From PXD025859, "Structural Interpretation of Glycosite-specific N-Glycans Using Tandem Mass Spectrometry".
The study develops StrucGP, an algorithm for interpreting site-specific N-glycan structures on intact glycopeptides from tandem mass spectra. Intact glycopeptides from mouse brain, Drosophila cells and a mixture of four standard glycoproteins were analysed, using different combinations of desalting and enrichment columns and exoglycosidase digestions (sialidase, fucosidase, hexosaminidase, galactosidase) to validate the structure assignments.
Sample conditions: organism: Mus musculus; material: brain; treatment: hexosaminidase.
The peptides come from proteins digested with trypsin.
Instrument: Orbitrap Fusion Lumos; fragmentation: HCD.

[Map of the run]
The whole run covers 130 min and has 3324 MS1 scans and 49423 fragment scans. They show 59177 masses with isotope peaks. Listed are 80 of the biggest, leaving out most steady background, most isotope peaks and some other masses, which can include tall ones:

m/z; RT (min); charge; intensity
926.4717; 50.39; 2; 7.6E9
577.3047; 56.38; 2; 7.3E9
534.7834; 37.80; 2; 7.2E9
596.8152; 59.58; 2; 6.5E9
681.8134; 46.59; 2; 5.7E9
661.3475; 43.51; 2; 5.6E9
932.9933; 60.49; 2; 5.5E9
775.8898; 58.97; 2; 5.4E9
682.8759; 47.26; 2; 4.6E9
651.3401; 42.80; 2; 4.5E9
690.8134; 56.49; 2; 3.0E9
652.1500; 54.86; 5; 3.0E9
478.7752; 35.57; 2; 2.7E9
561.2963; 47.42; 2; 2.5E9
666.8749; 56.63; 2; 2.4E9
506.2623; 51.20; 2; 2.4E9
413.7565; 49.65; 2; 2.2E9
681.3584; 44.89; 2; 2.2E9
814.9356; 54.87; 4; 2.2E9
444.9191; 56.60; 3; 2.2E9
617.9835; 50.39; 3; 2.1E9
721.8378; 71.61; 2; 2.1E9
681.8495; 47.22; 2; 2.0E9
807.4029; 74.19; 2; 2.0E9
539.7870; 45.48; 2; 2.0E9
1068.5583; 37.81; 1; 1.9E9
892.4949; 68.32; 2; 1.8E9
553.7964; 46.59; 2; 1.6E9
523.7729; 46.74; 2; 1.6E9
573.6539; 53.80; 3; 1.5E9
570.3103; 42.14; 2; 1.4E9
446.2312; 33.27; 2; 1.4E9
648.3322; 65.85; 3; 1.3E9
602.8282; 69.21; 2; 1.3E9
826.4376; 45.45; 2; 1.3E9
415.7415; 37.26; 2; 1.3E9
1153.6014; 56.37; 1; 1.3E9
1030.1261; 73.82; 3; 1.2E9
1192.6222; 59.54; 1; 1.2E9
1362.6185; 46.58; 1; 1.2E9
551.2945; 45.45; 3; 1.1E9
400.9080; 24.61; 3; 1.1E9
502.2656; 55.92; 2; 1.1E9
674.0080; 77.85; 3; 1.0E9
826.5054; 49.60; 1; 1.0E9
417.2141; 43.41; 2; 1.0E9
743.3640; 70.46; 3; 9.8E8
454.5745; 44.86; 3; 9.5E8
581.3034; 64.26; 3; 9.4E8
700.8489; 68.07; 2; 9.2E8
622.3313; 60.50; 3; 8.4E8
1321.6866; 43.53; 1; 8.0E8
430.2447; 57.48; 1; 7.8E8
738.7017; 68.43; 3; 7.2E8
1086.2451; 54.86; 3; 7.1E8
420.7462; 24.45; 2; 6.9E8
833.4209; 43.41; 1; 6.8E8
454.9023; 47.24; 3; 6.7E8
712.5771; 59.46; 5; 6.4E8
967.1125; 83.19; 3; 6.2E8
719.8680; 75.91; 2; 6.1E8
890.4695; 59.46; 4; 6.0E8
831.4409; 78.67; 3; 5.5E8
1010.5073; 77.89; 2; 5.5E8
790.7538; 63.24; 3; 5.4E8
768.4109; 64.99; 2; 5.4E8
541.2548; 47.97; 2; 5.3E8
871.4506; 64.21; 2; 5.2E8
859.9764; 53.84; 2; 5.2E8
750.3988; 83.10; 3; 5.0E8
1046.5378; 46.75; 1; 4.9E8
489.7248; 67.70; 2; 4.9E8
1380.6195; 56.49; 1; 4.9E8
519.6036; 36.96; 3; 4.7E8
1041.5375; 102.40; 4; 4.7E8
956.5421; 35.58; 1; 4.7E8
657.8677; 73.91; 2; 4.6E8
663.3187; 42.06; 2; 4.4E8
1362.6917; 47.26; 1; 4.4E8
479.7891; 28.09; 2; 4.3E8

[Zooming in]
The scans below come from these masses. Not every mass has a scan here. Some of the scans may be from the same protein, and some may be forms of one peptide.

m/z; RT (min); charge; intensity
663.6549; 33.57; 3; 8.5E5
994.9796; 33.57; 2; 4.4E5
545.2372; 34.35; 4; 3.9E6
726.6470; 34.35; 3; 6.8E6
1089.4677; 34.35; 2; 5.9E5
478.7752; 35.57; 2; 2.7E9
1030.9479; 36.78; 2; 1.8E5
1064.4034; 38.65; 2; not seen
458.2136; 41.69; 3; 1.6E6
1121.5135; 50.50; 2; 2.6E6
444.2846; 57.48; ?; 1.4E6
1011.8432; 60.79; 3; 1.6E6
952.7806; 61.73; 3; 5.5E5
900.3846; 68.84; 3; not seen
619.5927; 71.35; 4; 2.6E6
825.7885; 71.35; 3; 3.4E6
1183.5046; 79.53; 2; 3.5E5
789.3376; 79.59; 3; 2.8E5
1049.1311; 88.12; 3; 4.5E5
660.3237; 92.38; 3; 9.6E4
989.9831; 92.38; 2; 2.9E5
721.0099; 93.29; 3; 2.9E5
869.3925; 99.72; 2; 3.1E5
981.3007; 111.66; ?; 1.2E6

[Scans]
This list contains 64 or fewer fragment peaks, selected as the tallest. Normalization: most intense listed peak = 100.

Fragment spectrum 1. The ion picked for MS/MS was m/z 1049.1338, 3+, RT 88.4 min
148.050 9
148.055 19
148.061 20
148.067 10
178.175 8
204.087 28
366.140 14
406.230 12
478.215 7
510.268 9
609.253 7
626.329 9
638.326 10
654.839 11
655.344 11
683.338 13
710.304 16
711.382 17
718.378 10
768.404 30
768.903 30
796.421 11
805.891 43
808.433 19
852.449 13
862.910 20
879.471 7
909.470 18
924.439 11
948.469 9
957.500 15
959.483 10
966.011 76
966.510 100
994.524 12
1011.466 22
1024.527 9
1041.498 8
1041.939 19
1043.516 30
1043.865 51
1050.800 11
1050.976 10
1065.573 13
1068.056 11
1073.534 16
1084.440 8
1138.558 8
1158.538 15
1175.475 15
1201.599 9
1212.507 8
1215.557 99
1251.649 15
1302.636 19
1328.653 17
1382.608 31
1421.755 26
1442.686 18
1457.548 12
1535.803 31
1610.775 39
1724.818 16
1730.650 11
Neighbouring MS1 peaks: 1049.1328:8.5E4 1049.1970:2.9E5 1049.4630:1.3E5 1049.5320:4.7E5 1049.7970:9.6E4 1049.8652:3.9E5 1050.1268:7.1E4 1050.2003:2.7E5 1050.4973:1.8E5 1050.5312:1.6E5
First choice: C[Pyro-carbamidomethyl]GFIHEDELDEETGDITQNYINYGTTK - 35%
Protein: Vesicular glutamate transporter 2 (Slc17a6, Q8BLE7), if the peptide is right
Identified fragments: y4 406.230, y6 683.338, y7 796.421, y8 959.483, y9 1073.534, b9 1084.440, b20++ 1175.475, y10 1201.599, y11 1302.636, b12 1457.548, b15 1730.650

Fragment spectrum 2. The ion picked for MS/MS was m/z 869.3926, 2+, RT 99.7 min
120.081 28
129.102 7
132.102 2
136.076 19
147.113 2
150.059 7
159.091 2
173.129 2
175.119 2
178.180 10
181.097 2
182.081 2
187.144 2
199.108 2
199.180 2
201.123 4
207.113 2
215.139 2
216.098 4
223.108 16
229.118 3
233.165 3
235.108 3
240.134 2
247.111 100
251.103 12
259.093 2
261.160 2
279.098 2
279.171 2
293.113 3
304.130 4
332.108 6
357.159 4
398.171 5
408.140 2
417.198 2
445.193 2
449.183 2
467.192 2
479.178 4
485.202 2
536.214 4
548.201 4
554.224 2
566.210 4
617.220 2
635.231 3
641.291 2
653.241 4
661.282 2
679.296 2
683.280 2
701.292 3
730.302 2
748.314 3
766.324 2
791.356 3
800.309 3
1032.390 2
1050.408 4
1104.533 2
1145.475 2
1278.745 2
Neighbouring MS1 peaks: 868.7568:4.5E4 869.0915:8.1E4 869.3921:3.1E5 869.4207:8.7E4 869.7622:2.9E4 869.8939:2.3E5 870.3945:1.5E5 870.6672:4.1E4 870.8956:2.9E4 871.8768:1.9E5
First choice: SYFSSFTDDIISQPM - 90%
Protein: Mitochondrial import receptor subunit TOM70 (Tomm70, Q9CZW5)
Identified fragments: imm(F) 120.081, imm(Y) 136.076, y1 150.059, internal-IS-CO 173.129, internal-IS 201.123, internal-FS-CO 207.113, internal-SQ 216.098, a2 223.108, internal-DI 229.118, internal-FS 235.108, y2 247.111, b2 251.103, internal-TDD 332.108, y3-H2O 357.159, b3 398.171, internal-TDDI 445.193, b4-H2O 467.192, internal-FTDD 479.178, b4 485.202, b5-H2O 554.224, b6-H2O 701.292, b9-H2O 1032.390, b9 1050.408, b10-H2O 1145.475

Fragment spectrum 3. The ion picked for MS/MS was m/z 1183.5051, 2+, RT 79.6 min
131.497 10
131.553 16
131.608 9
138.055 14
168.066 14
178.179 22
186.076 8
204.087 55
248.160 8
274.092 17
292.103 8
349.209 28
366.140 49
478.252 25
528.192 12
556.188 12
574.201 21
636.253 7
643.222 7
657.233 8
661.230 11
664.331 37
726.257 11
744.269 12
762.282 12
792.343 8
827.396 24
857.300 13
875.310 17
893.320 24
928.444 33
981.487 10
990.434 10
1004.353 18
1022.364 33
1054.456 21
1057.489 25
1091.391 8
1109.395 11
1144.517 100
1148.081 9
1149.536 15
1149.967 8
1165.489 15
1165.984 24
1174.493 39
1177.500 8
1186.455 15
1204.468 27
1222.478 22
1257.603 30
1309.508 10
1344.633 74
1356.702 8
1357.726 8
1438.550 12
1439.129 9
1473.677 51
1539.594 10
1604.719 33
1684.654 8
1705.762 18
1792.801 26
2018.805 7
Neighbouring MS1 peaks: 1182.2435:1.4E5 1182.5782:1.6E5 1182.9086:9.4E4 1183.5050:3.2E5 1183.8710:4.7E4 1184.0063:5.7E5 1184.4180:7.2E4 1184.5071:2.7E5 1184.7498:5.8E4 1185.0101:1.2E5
First choice: EEEGESTMESLSETYWETTK - 99%
Protein: Tripeptidyl-peptidase 2 (Tpp2, Q64514)
Identified fragments: y2 248.160, y3 349.209, y4 478.252, b5-H2O 556.188, b5 574.201, b6-H2O 643.222, b6 661.230, y5 664.331, b7-H2O 744.269, b7 762.282, y6 827.396, b8-H2O 875.310, b8 893.320, y7 928.444, b9-H2O 1004.353, b9 1022.364, y18++ 1054.456, y8 1057.489, b10-H2O 1091.391, b10 1109.395, y9 1144.517, precursor-H2O++ 1174.493, b11-H2O 1204.468, b11 1222.478, y10 1257.603, b12 1309.508, y11 1344.633, b13 1438.550, y12 1473.677, b14 1539.594, y13 1604.719, b15-H2O 1684.654, y14 1705.762, y15 1792.801

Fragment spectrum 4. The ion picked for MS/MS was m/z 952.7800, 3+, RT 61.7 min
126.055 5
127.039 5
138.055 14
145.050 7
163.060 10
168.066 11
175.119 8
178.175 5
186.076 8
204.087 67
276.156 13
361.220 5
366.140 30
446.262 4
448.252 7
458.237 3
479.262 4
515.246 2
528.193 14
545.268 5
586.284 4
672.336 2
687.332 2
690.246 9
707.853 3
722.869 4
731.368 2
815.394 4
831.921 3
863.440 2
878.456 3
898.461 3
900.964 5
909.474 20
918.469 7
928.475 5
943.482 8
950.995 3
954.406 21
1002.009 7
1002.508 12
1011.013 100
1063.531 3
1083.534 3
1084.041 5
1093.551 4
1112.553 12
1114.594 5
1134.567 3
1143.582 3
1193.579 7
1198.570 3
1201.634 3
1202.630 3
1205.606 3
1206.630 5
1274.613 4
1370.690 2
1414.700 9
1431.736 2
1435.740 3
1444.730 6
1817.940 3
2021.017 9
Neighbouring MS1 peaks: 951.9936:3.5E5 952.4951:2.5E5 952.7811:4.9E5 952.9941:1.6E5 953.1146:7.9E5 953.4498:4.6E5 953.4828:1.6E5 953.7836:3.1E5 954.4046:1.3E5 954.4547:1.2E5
First choice: SLQDAATQLNTN[Glycan:HexNAc2Hex3Fuc1]LSSVR - 90%
Protein: Prominin-1 (Prom1, O54990)
Identified fragments: HexNAc fragment 138.055, HexNAc-2H2O 168.066, y1 175.119, HexNAc-H2O 186.076, HexNAc 204.087, y3 361.220, HexHexNAc 366.140, y4 448.252, b5 515.246, Hex2HexNAc 528.193, b6 586.284, b7 687.332, b8 815.394, Y0++ 909.474, b9 928.475, Y1++ 1011.013, Y1+Fuc++ 1084.041, Y2++ 1112.553, y10-NH3 1114.594, Y3++ 1193.579, Y4++ 1274.613, b13 1370.690, Y0 1817.940, Y1 2021.017

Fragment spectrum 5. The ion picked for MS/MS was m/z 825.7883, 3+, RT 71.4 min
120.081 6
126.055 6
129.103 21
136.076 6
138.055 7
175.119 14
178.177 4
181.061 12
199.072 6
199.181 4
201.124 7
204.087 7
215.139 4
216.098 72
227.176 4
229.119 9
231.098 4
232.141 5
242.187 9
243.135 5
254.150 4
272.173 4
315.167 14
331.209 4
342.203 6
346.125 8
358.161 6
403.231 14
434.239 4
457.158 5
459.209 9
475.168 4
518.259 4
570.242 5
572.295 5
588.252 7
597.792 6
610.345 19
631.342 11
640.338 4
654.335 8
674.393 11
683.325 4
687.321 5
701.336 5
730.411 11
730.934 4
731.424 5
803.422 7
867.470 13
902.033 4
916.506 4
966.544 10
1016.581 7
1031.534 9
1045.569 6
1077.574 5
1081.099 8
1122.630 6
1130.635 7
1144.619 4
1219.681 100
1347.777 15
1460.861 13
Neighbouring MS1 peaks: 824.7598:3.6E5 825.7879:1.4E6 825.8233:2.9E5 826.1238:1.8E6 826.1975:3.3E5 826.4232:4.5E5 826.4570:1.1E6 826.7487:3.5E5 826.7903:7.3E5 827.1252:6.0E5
First choice: SQVETEDLILKPGVVHVIDIDR - 99%
Protein: Aquaporin-4 (Aqp4, P55088)
Identified fragments: y1 175.119, b2-NH3 199.072, internal-LI-CO 199.181, internal-VE-CO 201.124, b2 216.098, internal-LI 227.176, internal-VE 229.119, internal-ET 231.098, internal-LK 242.187, internal-PGV 254.150, b3 315.167, internal-DLI 342.203, internal-TED 346.125, internal-EDL 358.161, y3 403.231, y7++ 434.239, internal-VETE 459.209, internal-ETED 475.168, y4 518.259, y11++ 610.345, y5 631.342, y12++ 674.393, y6 730.411, y13++ 730.934, y7 867.470, y8 966.544, y18++ 1016.581, y19++ 1081.099, y10 1122.630, y20++ 1130.635, y11 1219.681, y12 1347.777, y13 1460.861

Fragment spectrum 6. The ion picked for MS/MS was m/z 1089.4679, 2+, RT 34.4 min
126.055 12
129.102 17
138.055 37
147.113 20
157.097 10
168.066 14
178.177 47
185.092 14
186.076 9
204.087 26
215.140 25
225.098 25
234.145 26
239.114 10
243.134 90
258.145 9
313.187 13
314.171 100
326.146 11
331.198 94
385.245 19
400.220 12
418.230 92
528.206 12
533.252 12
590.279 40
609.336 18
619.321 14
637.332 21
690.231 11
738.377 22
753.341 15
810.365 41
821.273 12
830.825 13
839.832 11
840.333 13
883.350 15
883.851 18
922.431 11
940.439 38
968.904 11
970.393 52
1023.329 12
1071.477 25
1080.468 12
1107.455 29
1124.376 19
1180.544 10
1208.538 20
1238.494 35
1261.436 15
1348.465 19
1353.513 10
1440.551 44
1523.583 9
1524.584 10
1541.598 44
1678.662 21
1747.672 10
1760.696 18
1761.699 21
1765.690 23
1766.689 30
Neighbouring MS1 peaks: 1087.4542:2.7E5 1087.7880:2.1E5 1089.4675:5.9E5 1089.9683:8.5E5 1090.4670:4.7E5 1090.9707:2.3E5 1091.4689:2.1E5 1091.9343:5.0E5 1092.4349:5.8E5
First choice: LEAVSHTSDMHC[Carbamidomethyl]GYGDSPSK - 99%
Protein: Adenylyl cyclase-associated protein 1 (Cap1, P40124)
Identified fragments: y1-H2O 129.102, y1 147.113, internal-SP-CO 157.097, internal-SP 185.092, a2 215.140, internal-SH 225.098, y2 234.145, internal-HT 239.114, b2 243.134, internal-AVS 258.145, y3-H2O 313.187, b3 314.171, internal-SHT 326.146, y3 331.198, y4-H2O 400.220, y4 418.230, y5 533.252, y6 590.279, a6 609.336, b6-H2O 619.321, b6 637.332, b7 738.377, y7 753.341, y8 810.365, y15-H2O++ 830.825, y15++ 839.832, y15++ iso1 840.333, y16++ 883.350, y16++ iso1 883.851, b9-H2O 922.431, b9 940.439, y9 970.393, b10 1071.477, precursor-H2O++ 1080.468, y10 1107.455, a11 1180.544, b11 1208.538, y11 1238.494, y12 1353.513, y13 1440.551, y14-H2O 1523.583, y14-NH3 1524.584, y14 1541.598, y15 1678.662, y16-H2O 1747.672, b16 1760.696, b16 iso1 1761.699, y16 1765.690, y16 iso1 1766.689

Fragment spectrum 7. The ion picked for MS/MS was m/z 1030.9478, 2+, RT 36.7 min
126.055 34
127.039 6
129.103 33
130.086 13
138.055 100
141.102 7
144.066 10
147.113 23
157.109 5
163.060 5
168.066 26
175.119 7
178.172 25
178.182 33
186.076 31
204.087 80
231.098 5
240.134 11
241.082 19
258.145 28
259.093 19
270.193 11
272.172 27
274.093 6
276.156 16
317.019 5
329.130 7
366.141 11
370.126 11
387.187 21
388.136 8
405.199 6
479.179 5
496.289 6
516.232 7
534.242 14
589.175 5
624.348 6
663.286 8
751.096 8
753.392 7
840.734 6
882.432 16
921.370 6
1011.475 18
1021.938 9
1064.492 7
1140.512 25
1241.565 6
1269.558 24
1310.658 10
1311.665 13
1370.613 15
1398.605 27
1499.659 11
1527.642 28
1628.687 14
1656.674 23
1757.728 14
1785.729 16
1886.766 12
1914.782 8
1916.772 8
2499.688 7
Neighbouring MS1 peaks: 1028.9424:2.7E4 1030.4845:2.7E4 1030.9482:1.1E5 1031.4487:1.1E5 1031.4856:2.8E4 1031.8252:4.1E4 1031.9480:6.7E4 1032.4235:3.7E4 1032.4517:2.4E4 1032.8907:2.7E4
First choice: RLPEQEEEEEEEEEEK - 99%
Protein: Protein phosphatase 1F (Ppm1f, Q8CGA0)
Identified fragments: y1-H2O 129.103, y1-NH3 130.086, y1 147.113, y2-H2O 258.145, b2 270.193, y2 276.156, internal-EEE-H2O 370.126, y3-H2O 387.187, internal-EEE 388.136, y3 405.199, b4 496.289, y4-H2O 516.232, y4 534.242, b5 624.348, y5 663.286, b6 753.392, b7 882.432, y7 921.370, b8 1011.475, precursor-H2O++ 1021.938, b9 1140.512, a10 1241.565, b10 1269.558, a11 1370.613, b11 1398.605, a12 1499.659, b12 1527.642, a13 1628.687, b13 1656.674, a14 1757.728, b14 1785.729, y15-H2O 1886.766, b15 1914.782

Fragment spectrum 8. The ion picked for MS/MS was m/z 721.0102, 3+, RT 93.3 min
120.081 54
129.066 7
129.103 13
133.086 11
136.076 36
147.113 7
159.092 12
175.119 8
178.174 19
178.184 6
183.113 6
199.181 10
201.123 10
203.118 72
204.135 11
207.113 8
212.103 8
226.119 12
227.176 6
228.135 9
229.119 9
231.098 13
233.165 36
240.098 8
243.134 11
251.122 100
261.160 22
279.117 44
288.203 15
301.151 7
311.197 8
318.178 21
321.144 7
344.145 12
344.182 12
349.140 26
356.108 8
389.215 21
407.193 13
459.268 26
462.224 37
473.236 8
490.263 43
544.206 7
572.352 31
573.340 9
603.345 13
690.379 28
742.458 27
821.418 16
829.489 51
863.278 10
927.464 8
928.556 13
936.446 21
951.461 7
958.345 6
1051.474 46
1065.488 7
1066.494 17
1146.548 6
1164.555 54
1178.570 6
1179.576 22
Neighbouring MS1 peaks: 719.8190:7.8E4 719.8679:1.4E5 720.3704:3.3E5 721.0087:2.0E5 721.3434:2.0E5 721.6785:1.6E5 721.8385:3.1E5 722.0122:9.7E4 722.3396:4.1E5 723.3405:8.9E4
First choice: EN[Deamidated]EMDENLEQVSGIIGNLR - 60% or ENEMDEN[Deamidated]LEQVSGIIGNLR - 25%
The doubt is over which residue is modified.
Protein: Synaptosomal-associated protein 25 (Snap25, P60879)
Identified fragments (top candidate): y1 175.119, y2 288.203, b3-H2O 356.108, y4 459.268, y5 572.352, y7 742.458, y8 829.489, b7 863.278, y9 928.556, b8-H2O 958.345

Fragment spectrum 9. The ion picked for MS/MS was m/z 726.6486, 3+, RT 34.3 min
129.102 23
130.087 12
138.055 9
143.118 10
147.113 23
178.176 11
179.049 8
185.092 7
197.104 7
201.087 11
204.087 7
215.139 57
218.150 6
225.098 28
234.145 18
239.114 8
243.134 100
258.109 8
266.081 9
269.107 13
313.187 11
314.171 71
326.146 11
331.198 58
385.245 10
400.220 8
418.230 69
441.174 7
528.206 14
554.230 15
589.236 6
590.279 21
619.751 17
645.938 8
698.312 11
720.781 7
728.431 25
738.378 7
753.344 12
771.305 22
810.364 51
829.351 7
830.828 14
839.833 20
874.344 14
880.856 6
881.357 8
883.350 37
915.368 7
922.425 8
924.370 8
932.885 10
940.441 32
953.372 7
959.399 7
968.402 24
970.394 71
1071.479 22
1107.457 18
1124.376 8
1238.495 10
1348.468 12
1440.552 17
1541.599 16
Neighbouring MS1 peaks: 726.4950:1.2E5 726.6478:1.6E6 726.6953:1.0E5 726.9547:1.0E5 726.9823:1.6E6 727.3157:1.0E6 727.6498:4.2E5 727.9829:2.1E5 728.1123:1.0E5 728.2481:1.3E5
Same neutral mass as scan 6, at another charge and at about the same time. Recurring here: scan 6's y8, y9, y10, y11, y13, y14, y15++ and y16++.
First choice: LEAVSHTSDMHC[Carbamidomethyl]GYGDSPSK - 99%
Protein: Adenylyl cyclase-associated protein 1 (Cap1, P40124)
Identified fragments: y1-H2O 129.102, y1-NH3 130.087, y1 147.113, internal-SP 185.092, internal-SH-CO 197.104, internal-EA 201.087, a2 215.139, internal-SH 225.098, y2 234.145, internal-HT 239.114, b2 243.134, internal-MH 269.107, y3-H2O 313.187, b3 314.171, internal-SHT 326.146, y3 331.198, y4-H2O 400.220, y4 418.230, internal-HTSD 441.174, y10++ 554.230, y6 590.279, y11++ 619.751, y18+++ 645.938, y13++ 720.781, b7 738.378, y7 753.344, y14++ 771.305, y8 810.364, y15-H2O++ 830.828, y15++ 839.833, y16-H2O++ 874.344, b16++ 880.856, b16++ iso1 881.357, y16++ 883.350, b17-H2O++ 915.368, b9-H2O 922.425, b17++ 924.370, y17++ 932.885, b9 940.441, y9-NH3 953.372, y18-H2O++ 959.399, y18++ 968.402, y9 970.394, b10 1071.479, y10 1107.457, y11 1238.495, y13 1440.552, y14 1541.599

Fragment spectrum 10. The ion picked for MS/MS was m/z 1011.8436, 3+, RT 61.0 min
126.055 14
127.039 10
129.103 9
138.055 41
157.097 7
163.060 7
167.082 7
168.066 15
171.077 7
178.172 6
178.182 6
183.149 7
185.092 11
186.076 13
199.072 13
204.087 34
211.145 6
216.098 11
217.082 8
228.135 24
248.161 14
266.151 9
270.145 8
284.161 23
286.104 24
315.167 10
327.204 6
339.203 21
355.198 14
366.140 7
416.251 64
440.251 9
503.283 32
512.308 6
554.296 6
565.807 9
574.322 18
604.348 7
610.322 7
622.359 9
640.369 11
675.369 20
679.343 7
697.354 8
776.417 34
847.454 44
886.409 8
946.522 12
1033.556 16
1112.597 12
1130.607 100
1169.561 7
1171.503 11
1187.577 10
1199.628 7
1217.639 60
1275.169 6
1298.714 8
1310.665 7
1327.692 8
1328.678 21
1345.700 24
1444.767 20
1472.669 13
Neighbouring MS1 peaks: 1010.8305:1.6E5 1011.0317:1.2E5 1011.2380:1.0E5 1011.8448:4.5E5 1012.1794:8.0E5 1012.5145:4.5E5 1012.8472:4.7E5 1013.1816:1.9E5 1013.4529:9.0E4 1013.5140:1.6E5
First choice: LSTPLQTNC[Carbamidomethyl]TASESVVQSPSVATTASPATK - 99%
Protein: Aminoacyl tRNA synthase complex-interacting multifunctional protein 1 (Aimp1, P31230)
Identified fragments: y1-H2O 129.103, internal-SP-CO 157.097, internal-SP-H2O 167.082, internal-PL-CO 183.149, internal-SP 185.092, internal-SE-H2O 199.072, internal-PL 211.145, internal-TN 216.098, internal-SE 217.082, internal-VQ 228.135, y2 248.161, internal-PAT 270.145, b3-H2O 284.161, internal-VQS 315.167, internal-VVQ 327.204, internal-PLQ 339.203, internal-PSVA 355.198, y4 416.251, internal-TPLQ 440.251, y5 503.283, b5 512.308, internal-PLQTN 554.296, y12++ 565.807, y6 574.322, b6-H2O 622.359, b6 640.369, y7 675.369, y8 776.417, y9 847.454, y10 946.522, y11 1033.556, y12-H2O 1112.597, y12 1130.607, b11-H2O 1169.561, b11 1187.577, y13-H2O 1199.628, y13 1217.639, y14-H2O 1327.692, y14-NH3 1328.678, y14 1345.700, y15 1444.767, b14-H2O 1472.669

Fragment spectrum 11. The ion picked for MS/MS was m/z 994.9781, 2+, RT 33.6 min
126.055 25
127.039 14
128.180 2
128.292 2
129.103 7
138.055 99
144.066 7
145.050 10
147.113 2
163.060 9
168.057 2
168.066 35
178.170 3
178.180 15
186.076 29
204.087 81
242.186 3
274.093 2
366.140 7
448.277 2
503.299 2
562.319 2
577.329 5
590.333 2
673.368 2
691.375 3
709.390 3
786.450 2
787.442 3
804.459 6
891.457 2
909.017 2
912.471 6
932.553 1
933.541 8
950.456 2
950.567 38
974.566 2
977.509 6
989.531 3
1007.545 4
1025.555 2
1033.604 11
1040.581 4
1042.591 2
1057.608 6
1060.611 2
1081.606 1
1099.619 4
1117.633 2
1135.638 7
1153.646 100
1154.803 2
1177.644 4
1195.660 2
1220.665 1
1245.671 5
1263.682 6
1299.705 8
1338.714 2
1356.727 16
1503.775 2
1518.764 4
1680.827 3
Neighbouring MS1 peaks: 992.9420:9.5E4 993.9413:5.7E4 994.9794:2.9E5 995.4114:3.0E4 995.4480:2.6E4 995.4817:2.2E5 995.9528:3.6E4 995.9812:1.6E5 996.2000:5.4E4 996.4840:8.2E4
First choice: LKFN[Glycan:HexNAc2Hex3Fuc1]STIK - 90%
Protein: Gamma-aminobutyric acid receptor subunit gamma-2 (Gabrg2, P22723)
Identified fragments: y1-H2O 129.103, HexNAc fragment 138.055, HexNAc fragment 144.066, y1 147.113, HexNAc-2H2O 168.066, HexNAc-H2O 186.076, HexNAc 204.087, b2 242.186, HexHexNAc 366.140, y4 448.277, b4 503.299, y5 562.319, Y1++ 577.329, b5 590.333, b6-H2O 673.368, b6 691.375, y6 709.390, b7-H2O 786.450, b7-NH3 787.442, b7 804.459, Y0 950.567, Y1 1153.646, Y1+Fuc 1299.705, Y2 1356.727, Y3 1518.764, Y4 1680.827

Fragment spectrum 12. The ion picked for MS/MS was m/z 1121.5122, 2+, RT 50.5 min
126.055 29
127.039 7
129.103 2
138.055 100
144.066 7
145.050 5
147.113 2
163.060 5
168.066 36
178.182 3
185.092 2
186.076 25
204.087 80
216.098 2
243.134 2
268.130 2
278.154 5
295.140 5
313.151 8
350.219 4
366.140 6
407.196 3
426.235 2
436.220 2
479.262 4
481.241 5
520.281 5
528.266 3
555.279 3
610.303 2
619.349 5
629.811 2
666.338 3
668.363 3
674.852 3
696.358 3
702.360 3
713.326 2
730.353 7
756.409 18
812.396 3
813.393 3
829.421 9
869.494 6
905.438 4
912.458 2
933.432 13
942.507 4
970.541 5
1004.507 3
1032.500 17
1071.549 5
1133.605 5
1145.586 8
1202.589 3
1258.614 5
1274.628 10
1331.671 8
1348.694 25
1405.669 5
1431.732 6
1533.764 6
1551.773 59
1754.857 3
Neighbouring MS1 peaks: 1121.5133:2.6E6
First choice: TN[Glycan:HexNAc2Hex3]YTLHVIEMK selected as M+1 - 90%
Protein: Glutamate receptor 1 (Gria1, P23818)
Identified fragments: y1-H2O 129.103, HexNAc fragment 138.055, HexNAc fragment 144.066, y1 147.113, HexNAc-2H2O 168.066, HexNAc-H2O 186.076, HexNAc 204.087, b2 216.098, internal-IE 243.134, y2 278.154, internal-LHV 350.219, HexHexNAc 366.140, y3 407.196, internal-HVIE 479.262, y4 520.281, y5 619.349, Y0++ 674.852, a6 702.360, b6-NH3 713.326, b6 730.353, y6 756.409, b7-NH3 812.396, b7-NH3 iso1 813.393, b7 829.421, y7 869.494, b8 942.507, y8 970.541, b9 1071.549, y9 1133.605, b10 1202.589, Y0 1348.694, Y1 1551.773, Y2 1754.857

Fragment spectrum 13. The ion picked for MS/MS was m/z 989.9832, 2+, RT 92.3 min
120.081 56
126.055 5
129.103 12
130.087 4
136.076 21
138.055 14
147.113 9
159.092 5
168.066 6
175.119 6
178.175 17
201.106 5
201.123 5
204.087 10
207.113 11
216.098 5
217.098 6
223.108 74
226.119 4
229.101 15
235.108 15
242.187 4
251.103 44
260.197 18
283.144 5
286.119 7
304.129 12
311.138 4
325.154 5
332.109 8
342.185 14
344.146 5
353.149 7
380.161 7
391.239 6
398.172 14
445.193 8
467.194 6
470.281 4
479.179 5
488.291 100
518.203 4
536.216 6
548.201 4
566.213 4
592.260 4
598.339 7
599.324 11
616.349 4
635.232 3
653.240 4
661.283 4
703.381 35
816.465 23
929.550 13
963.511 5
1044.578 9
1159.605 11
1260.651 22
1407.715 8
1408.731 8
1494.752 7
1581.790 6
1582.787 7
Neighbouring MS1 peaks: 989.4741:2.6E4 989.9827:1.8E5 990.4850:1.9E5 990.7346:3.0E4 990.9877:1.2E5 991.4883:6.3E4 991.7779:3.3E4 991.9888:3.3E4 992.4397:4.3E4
Relative to scan 2, the neutral mass is about 241.18 Da heavier. Recurring here: that scan's b2 and b3. Moved by the same mass: that scan's y1 to 391.239 (y3 here), y2 to 488.291 (y4 here).
First choice: SYFSSFTDDIISQPMLK - 99%
Protein: Mitochondrial import receptor subunit TOM70 (Tomm70, Q9CZW5)
Identified fragments: imm(F) 120.081, y1-H2O 129.103, y1-NH3 130.087, imm(Y) 136.076, y1 147.113, internal-PM-CO 201.106, internal-IS 201.123, internal-FS-CO 207.113, internal-SQ 216.098, internal-FS-H2O 217.098, a2 223.108, internal-QP 226.119, internal-PM 229.101, internal-FS 235.108, y2-H2O 242.187, b2 251.103, y2 260.197, internal-YF-CO 283.144, internal-YF 311.138, internal-TDD 332.109, internal-PML 342.185, internal-DDI 344.146, b3-H2O 380.161, y3 391.239, b3 398.172, internal-TDDI 445.193, b4-H2O 467.194, y4-H2O 470.281, internal-FTDD 479.179, y4 488.291, y5-NH3 599.324, y5 616.349, y6 703.381, y7 816.465, y8 929.550, y9 1044.578, y10 1159.605, y11 1260.651, y12 1407.715, y13 1494.752, y14 1581.790, y14 iso1 1582.787

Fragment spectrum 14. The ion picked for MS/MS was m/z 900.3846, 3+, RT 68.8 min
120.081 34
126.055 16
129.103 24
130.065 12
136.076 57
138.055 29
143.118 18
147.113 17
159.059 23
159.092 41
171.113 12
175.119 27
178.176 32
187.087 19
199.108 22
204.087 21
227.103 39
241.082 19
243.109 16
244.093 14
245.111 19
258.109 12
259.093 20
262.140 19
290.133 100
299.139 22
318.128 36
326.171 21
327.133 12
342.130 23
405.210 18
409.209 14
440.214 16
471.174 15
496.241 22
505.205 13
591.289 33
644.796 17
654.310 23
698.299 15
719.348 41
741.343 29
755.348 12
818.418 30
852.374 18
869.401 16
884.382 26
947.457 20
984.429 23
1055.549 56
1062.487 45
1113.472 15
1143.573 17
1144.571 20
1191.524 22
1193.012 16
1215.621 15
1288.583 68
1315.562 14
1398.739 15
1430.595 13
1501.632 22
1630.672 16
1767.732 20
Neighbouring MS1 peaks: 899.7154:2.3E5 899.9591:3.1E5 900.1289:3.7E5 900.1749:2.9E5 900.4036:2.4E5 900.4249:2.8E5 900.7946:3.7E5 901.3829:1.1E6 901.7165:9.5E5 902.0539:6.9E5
First choice: YYPEVNEEEEEPEDEVQWTER - 99%
Protein: Kinesin-like protein KIF1A (Kif1a, P33173)
Identified fragments: imm(Y) 136.076, imm(W) 159.092, y1 175.119, a2 299.139, internal-PEV 326.171, b2 327.133, internal-PED 342.130, y3 405.210, internal-PEVN 440.214, internal-EPED 471.174, y4 591.289, y10++ 644.796, internal-PEVNEE 698.299, y5 719.348, y6 818.418, y7 947.457, y8 1062.487, y9 1191.524, y10 1288.583

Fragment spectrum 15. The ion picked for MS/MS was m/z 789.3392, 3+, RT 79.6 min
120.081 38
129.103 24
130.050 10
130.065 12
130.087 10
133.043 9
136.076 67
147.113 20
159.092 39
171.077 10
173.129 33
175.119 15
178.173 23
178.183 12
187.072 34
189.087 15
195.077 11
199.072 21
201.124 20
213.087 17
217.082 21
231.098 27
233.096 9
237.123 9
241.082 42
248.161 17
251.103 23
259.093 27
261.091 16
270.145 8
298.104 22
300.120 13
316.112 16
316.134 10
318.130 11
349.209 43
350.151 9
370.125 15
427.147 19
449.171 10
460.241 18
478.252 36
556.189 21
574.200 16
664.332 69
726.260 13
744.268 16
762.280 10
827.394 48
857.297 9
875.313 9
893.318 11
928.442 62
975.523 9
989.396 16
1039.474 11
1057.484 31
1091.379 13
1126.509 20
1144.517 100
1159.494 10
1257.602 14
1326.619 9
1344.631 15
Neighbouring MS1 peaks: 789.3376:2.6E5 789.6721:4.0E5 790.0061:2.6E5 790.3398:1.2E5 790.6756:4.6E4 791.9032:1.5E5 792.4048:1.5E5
The same neutral mass as scan 3, at another charge and at about the same time. Shared peaks include scan 3's y4, y5, y6, y7, y8, y9, y10 and y11.
First choice: EEEGESTMESLSETYWETTK - 99%
Protein: Tripeptidyl-peptidase 2 (Tpp2, Q64514)
Identified fragments: y1-H2O 129.103, y1-NH3 130.087, imm(Y) 136.076, y1 147.113, imm(W) 159.092, internal-ST-H2O 171.077, internal-SL-CO 173.129, internal-EG 187.072, internal-ST 189.087, internal-ES-H2O 199.072, internal-SL 201.124, internal-ES 217.082, a2 231.098, internal-TM 233.096, b2-H2O 241.082, y2 248.161, b2 259.093, internal-ME 261.091, internal-EEG-H2O 298.104, internal-EST-H2O 300.120, internal-EEG 316.112, internal-EST 318.130, y3 349.209, internal-YW 350.151, b3-H2O 370.125, b4-H2O 427.147, internal-ESTM 449.171, y4-H2O 460.241, y4 478.252, b5-H2O 556.189, b5 574.200, y5 664.332, b7-H2O 744.268, b7 762.280, y6 827.394, b8-H2O 875.313, b8 893.318, y7 928.442, y8-H2O 1039.474, y8 1057.484, b10-H2O 1091.379, y9-H2O 1126.509, y9 1144.517, y10 1257.602, y11-H2O 1326.619, y11 1344.631

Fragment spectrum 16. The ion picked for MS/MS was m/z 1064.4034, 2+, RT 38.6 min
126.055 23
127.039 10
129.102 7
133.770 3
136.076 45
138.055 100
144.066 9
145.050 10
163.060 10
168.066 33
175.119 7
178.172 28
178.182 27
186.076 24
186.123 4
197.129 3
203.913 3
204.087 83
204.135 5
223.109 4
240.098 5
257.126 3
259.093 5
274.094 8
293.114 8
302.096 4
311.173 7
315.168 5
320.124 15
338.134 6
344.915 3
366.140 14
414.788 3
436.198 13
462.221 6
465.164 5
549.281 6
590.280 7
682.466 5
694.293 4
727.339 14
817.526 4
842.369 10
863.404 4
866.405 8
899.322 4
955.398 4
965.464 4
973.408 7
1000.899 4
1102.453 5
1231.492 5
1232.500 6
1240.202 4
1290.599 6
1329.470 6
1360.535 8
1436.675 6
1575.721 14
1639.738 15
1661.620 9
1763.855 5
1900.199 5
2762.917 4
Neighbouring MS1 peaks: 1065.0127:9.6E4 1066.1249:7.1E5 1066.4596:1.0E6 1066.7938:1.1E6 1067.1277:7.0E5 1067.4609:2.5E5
First choice: SSYEGDEEEEMDHQEEGK - 95%
Protein: Ubiquitin carboxyl-terminal hydrolase 4 (Usp4, P35123)
Identified fragments: y1-H2O 129.102, imm(Y) 136.076, y2-H2O 186.123, y2 204.135, y3-H2O 315.168, b3-H2O 320.124, b3 338.134, y4 462.221, internal-YEGD 465.164, y5 590.280, y6 727.339, y7 842.369, y8-H2O 955.398, y8 973.408, y9 1102.453, y10 1231.492, y10 iso1 1232.500, y11 1360.535, y14 1661.620

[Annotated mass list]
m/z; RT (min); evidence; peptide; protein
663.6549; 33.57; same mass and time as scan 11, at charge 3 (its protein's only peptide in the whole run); LKFN[Glycan:HexNAc2Hex3Fuc1]STIK; Gabrg2 (rests on one peptide)
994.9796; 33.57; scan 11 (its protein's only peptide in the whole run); LKFN[Glycan:HexNAc2Hex3Fuc1]STIK; Gabrg2 (rests on one peptide)
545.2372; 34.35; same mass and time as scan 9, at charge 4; LEAVSHTSDMHC[Carbamidomethyl]GYGDSPSK; Cap1
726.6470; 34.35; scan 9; LEAVSHTSDMHC[Carbamidomethyl]GYGDSPSK; Cap1
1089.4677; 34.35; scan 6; LEAVSHTSDMHC[Carbamidomethyl]GYGDSPSK; Cap1
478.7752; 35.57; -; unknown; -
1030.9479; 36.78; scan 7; RLPEQEEEEEEEEEEK; Ppm1f
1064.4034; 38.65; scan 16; SSYEGDEEEEMDHQEEGK; Usp4
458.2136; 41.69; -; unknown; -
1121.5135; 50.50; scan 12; TN[Glycan:HexNAc2Hex3]YTLHVIEMK selected as M+1; Gria1
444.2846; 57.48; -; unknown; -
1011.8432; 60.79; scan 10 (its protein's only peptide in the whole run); LSTPLQTNC[Carbamidomethyl]TASESVVQSPSVATTASPATK; Aimp1 (rests on one peptide)
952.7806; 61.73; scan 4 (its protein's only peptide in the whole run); SLQDAATQLNTN[Glycan:HexNAc2Hex3Fuc1]LSSVR; Prom1 (rests on one peptide)
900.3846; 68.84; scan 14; YYPEVNEEEEEPEDEVQWTER; Kif1a
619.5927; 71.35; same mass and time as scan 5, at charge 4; SQVETEDLILKPGVVHVIDIDR; Aqp4
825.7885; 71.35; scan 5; SQVETEDLILKPGVVHVIDIDR; Aqp4
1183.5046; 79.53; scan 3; EEEGESTMESLSETYWETTK; Tpp2
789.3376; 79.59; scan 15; EEEGESTMESLSETYWETTK; Tpp2
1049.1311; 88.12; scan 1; C[Pyro-carbamidomethyl]GFIHEDELDEETGDITQNYINYGTTK (only a guess); Slc17a6, if the peptide is right
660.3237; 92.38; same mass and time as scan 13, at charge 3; SYFSSFTDDIISQPMLK; Tomm70
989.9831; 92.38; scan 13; SYFSSFTDDIISQPMLK; Tomm70
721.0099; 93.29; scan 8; EN[Deamidated]EMDENLEQVSGIIGNLR (site uncertain); Snap25
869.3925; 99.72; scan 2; SYFSSFTDDIISQPM; Tomm70
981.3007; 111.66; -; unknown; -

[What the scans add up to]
- Scans 2 and 13: 2 peptides of Mitochondrial import receptor subunit TOM70 (Tomm70, Q9CZW5). These scans cover residues 262-278 of its 611 residues.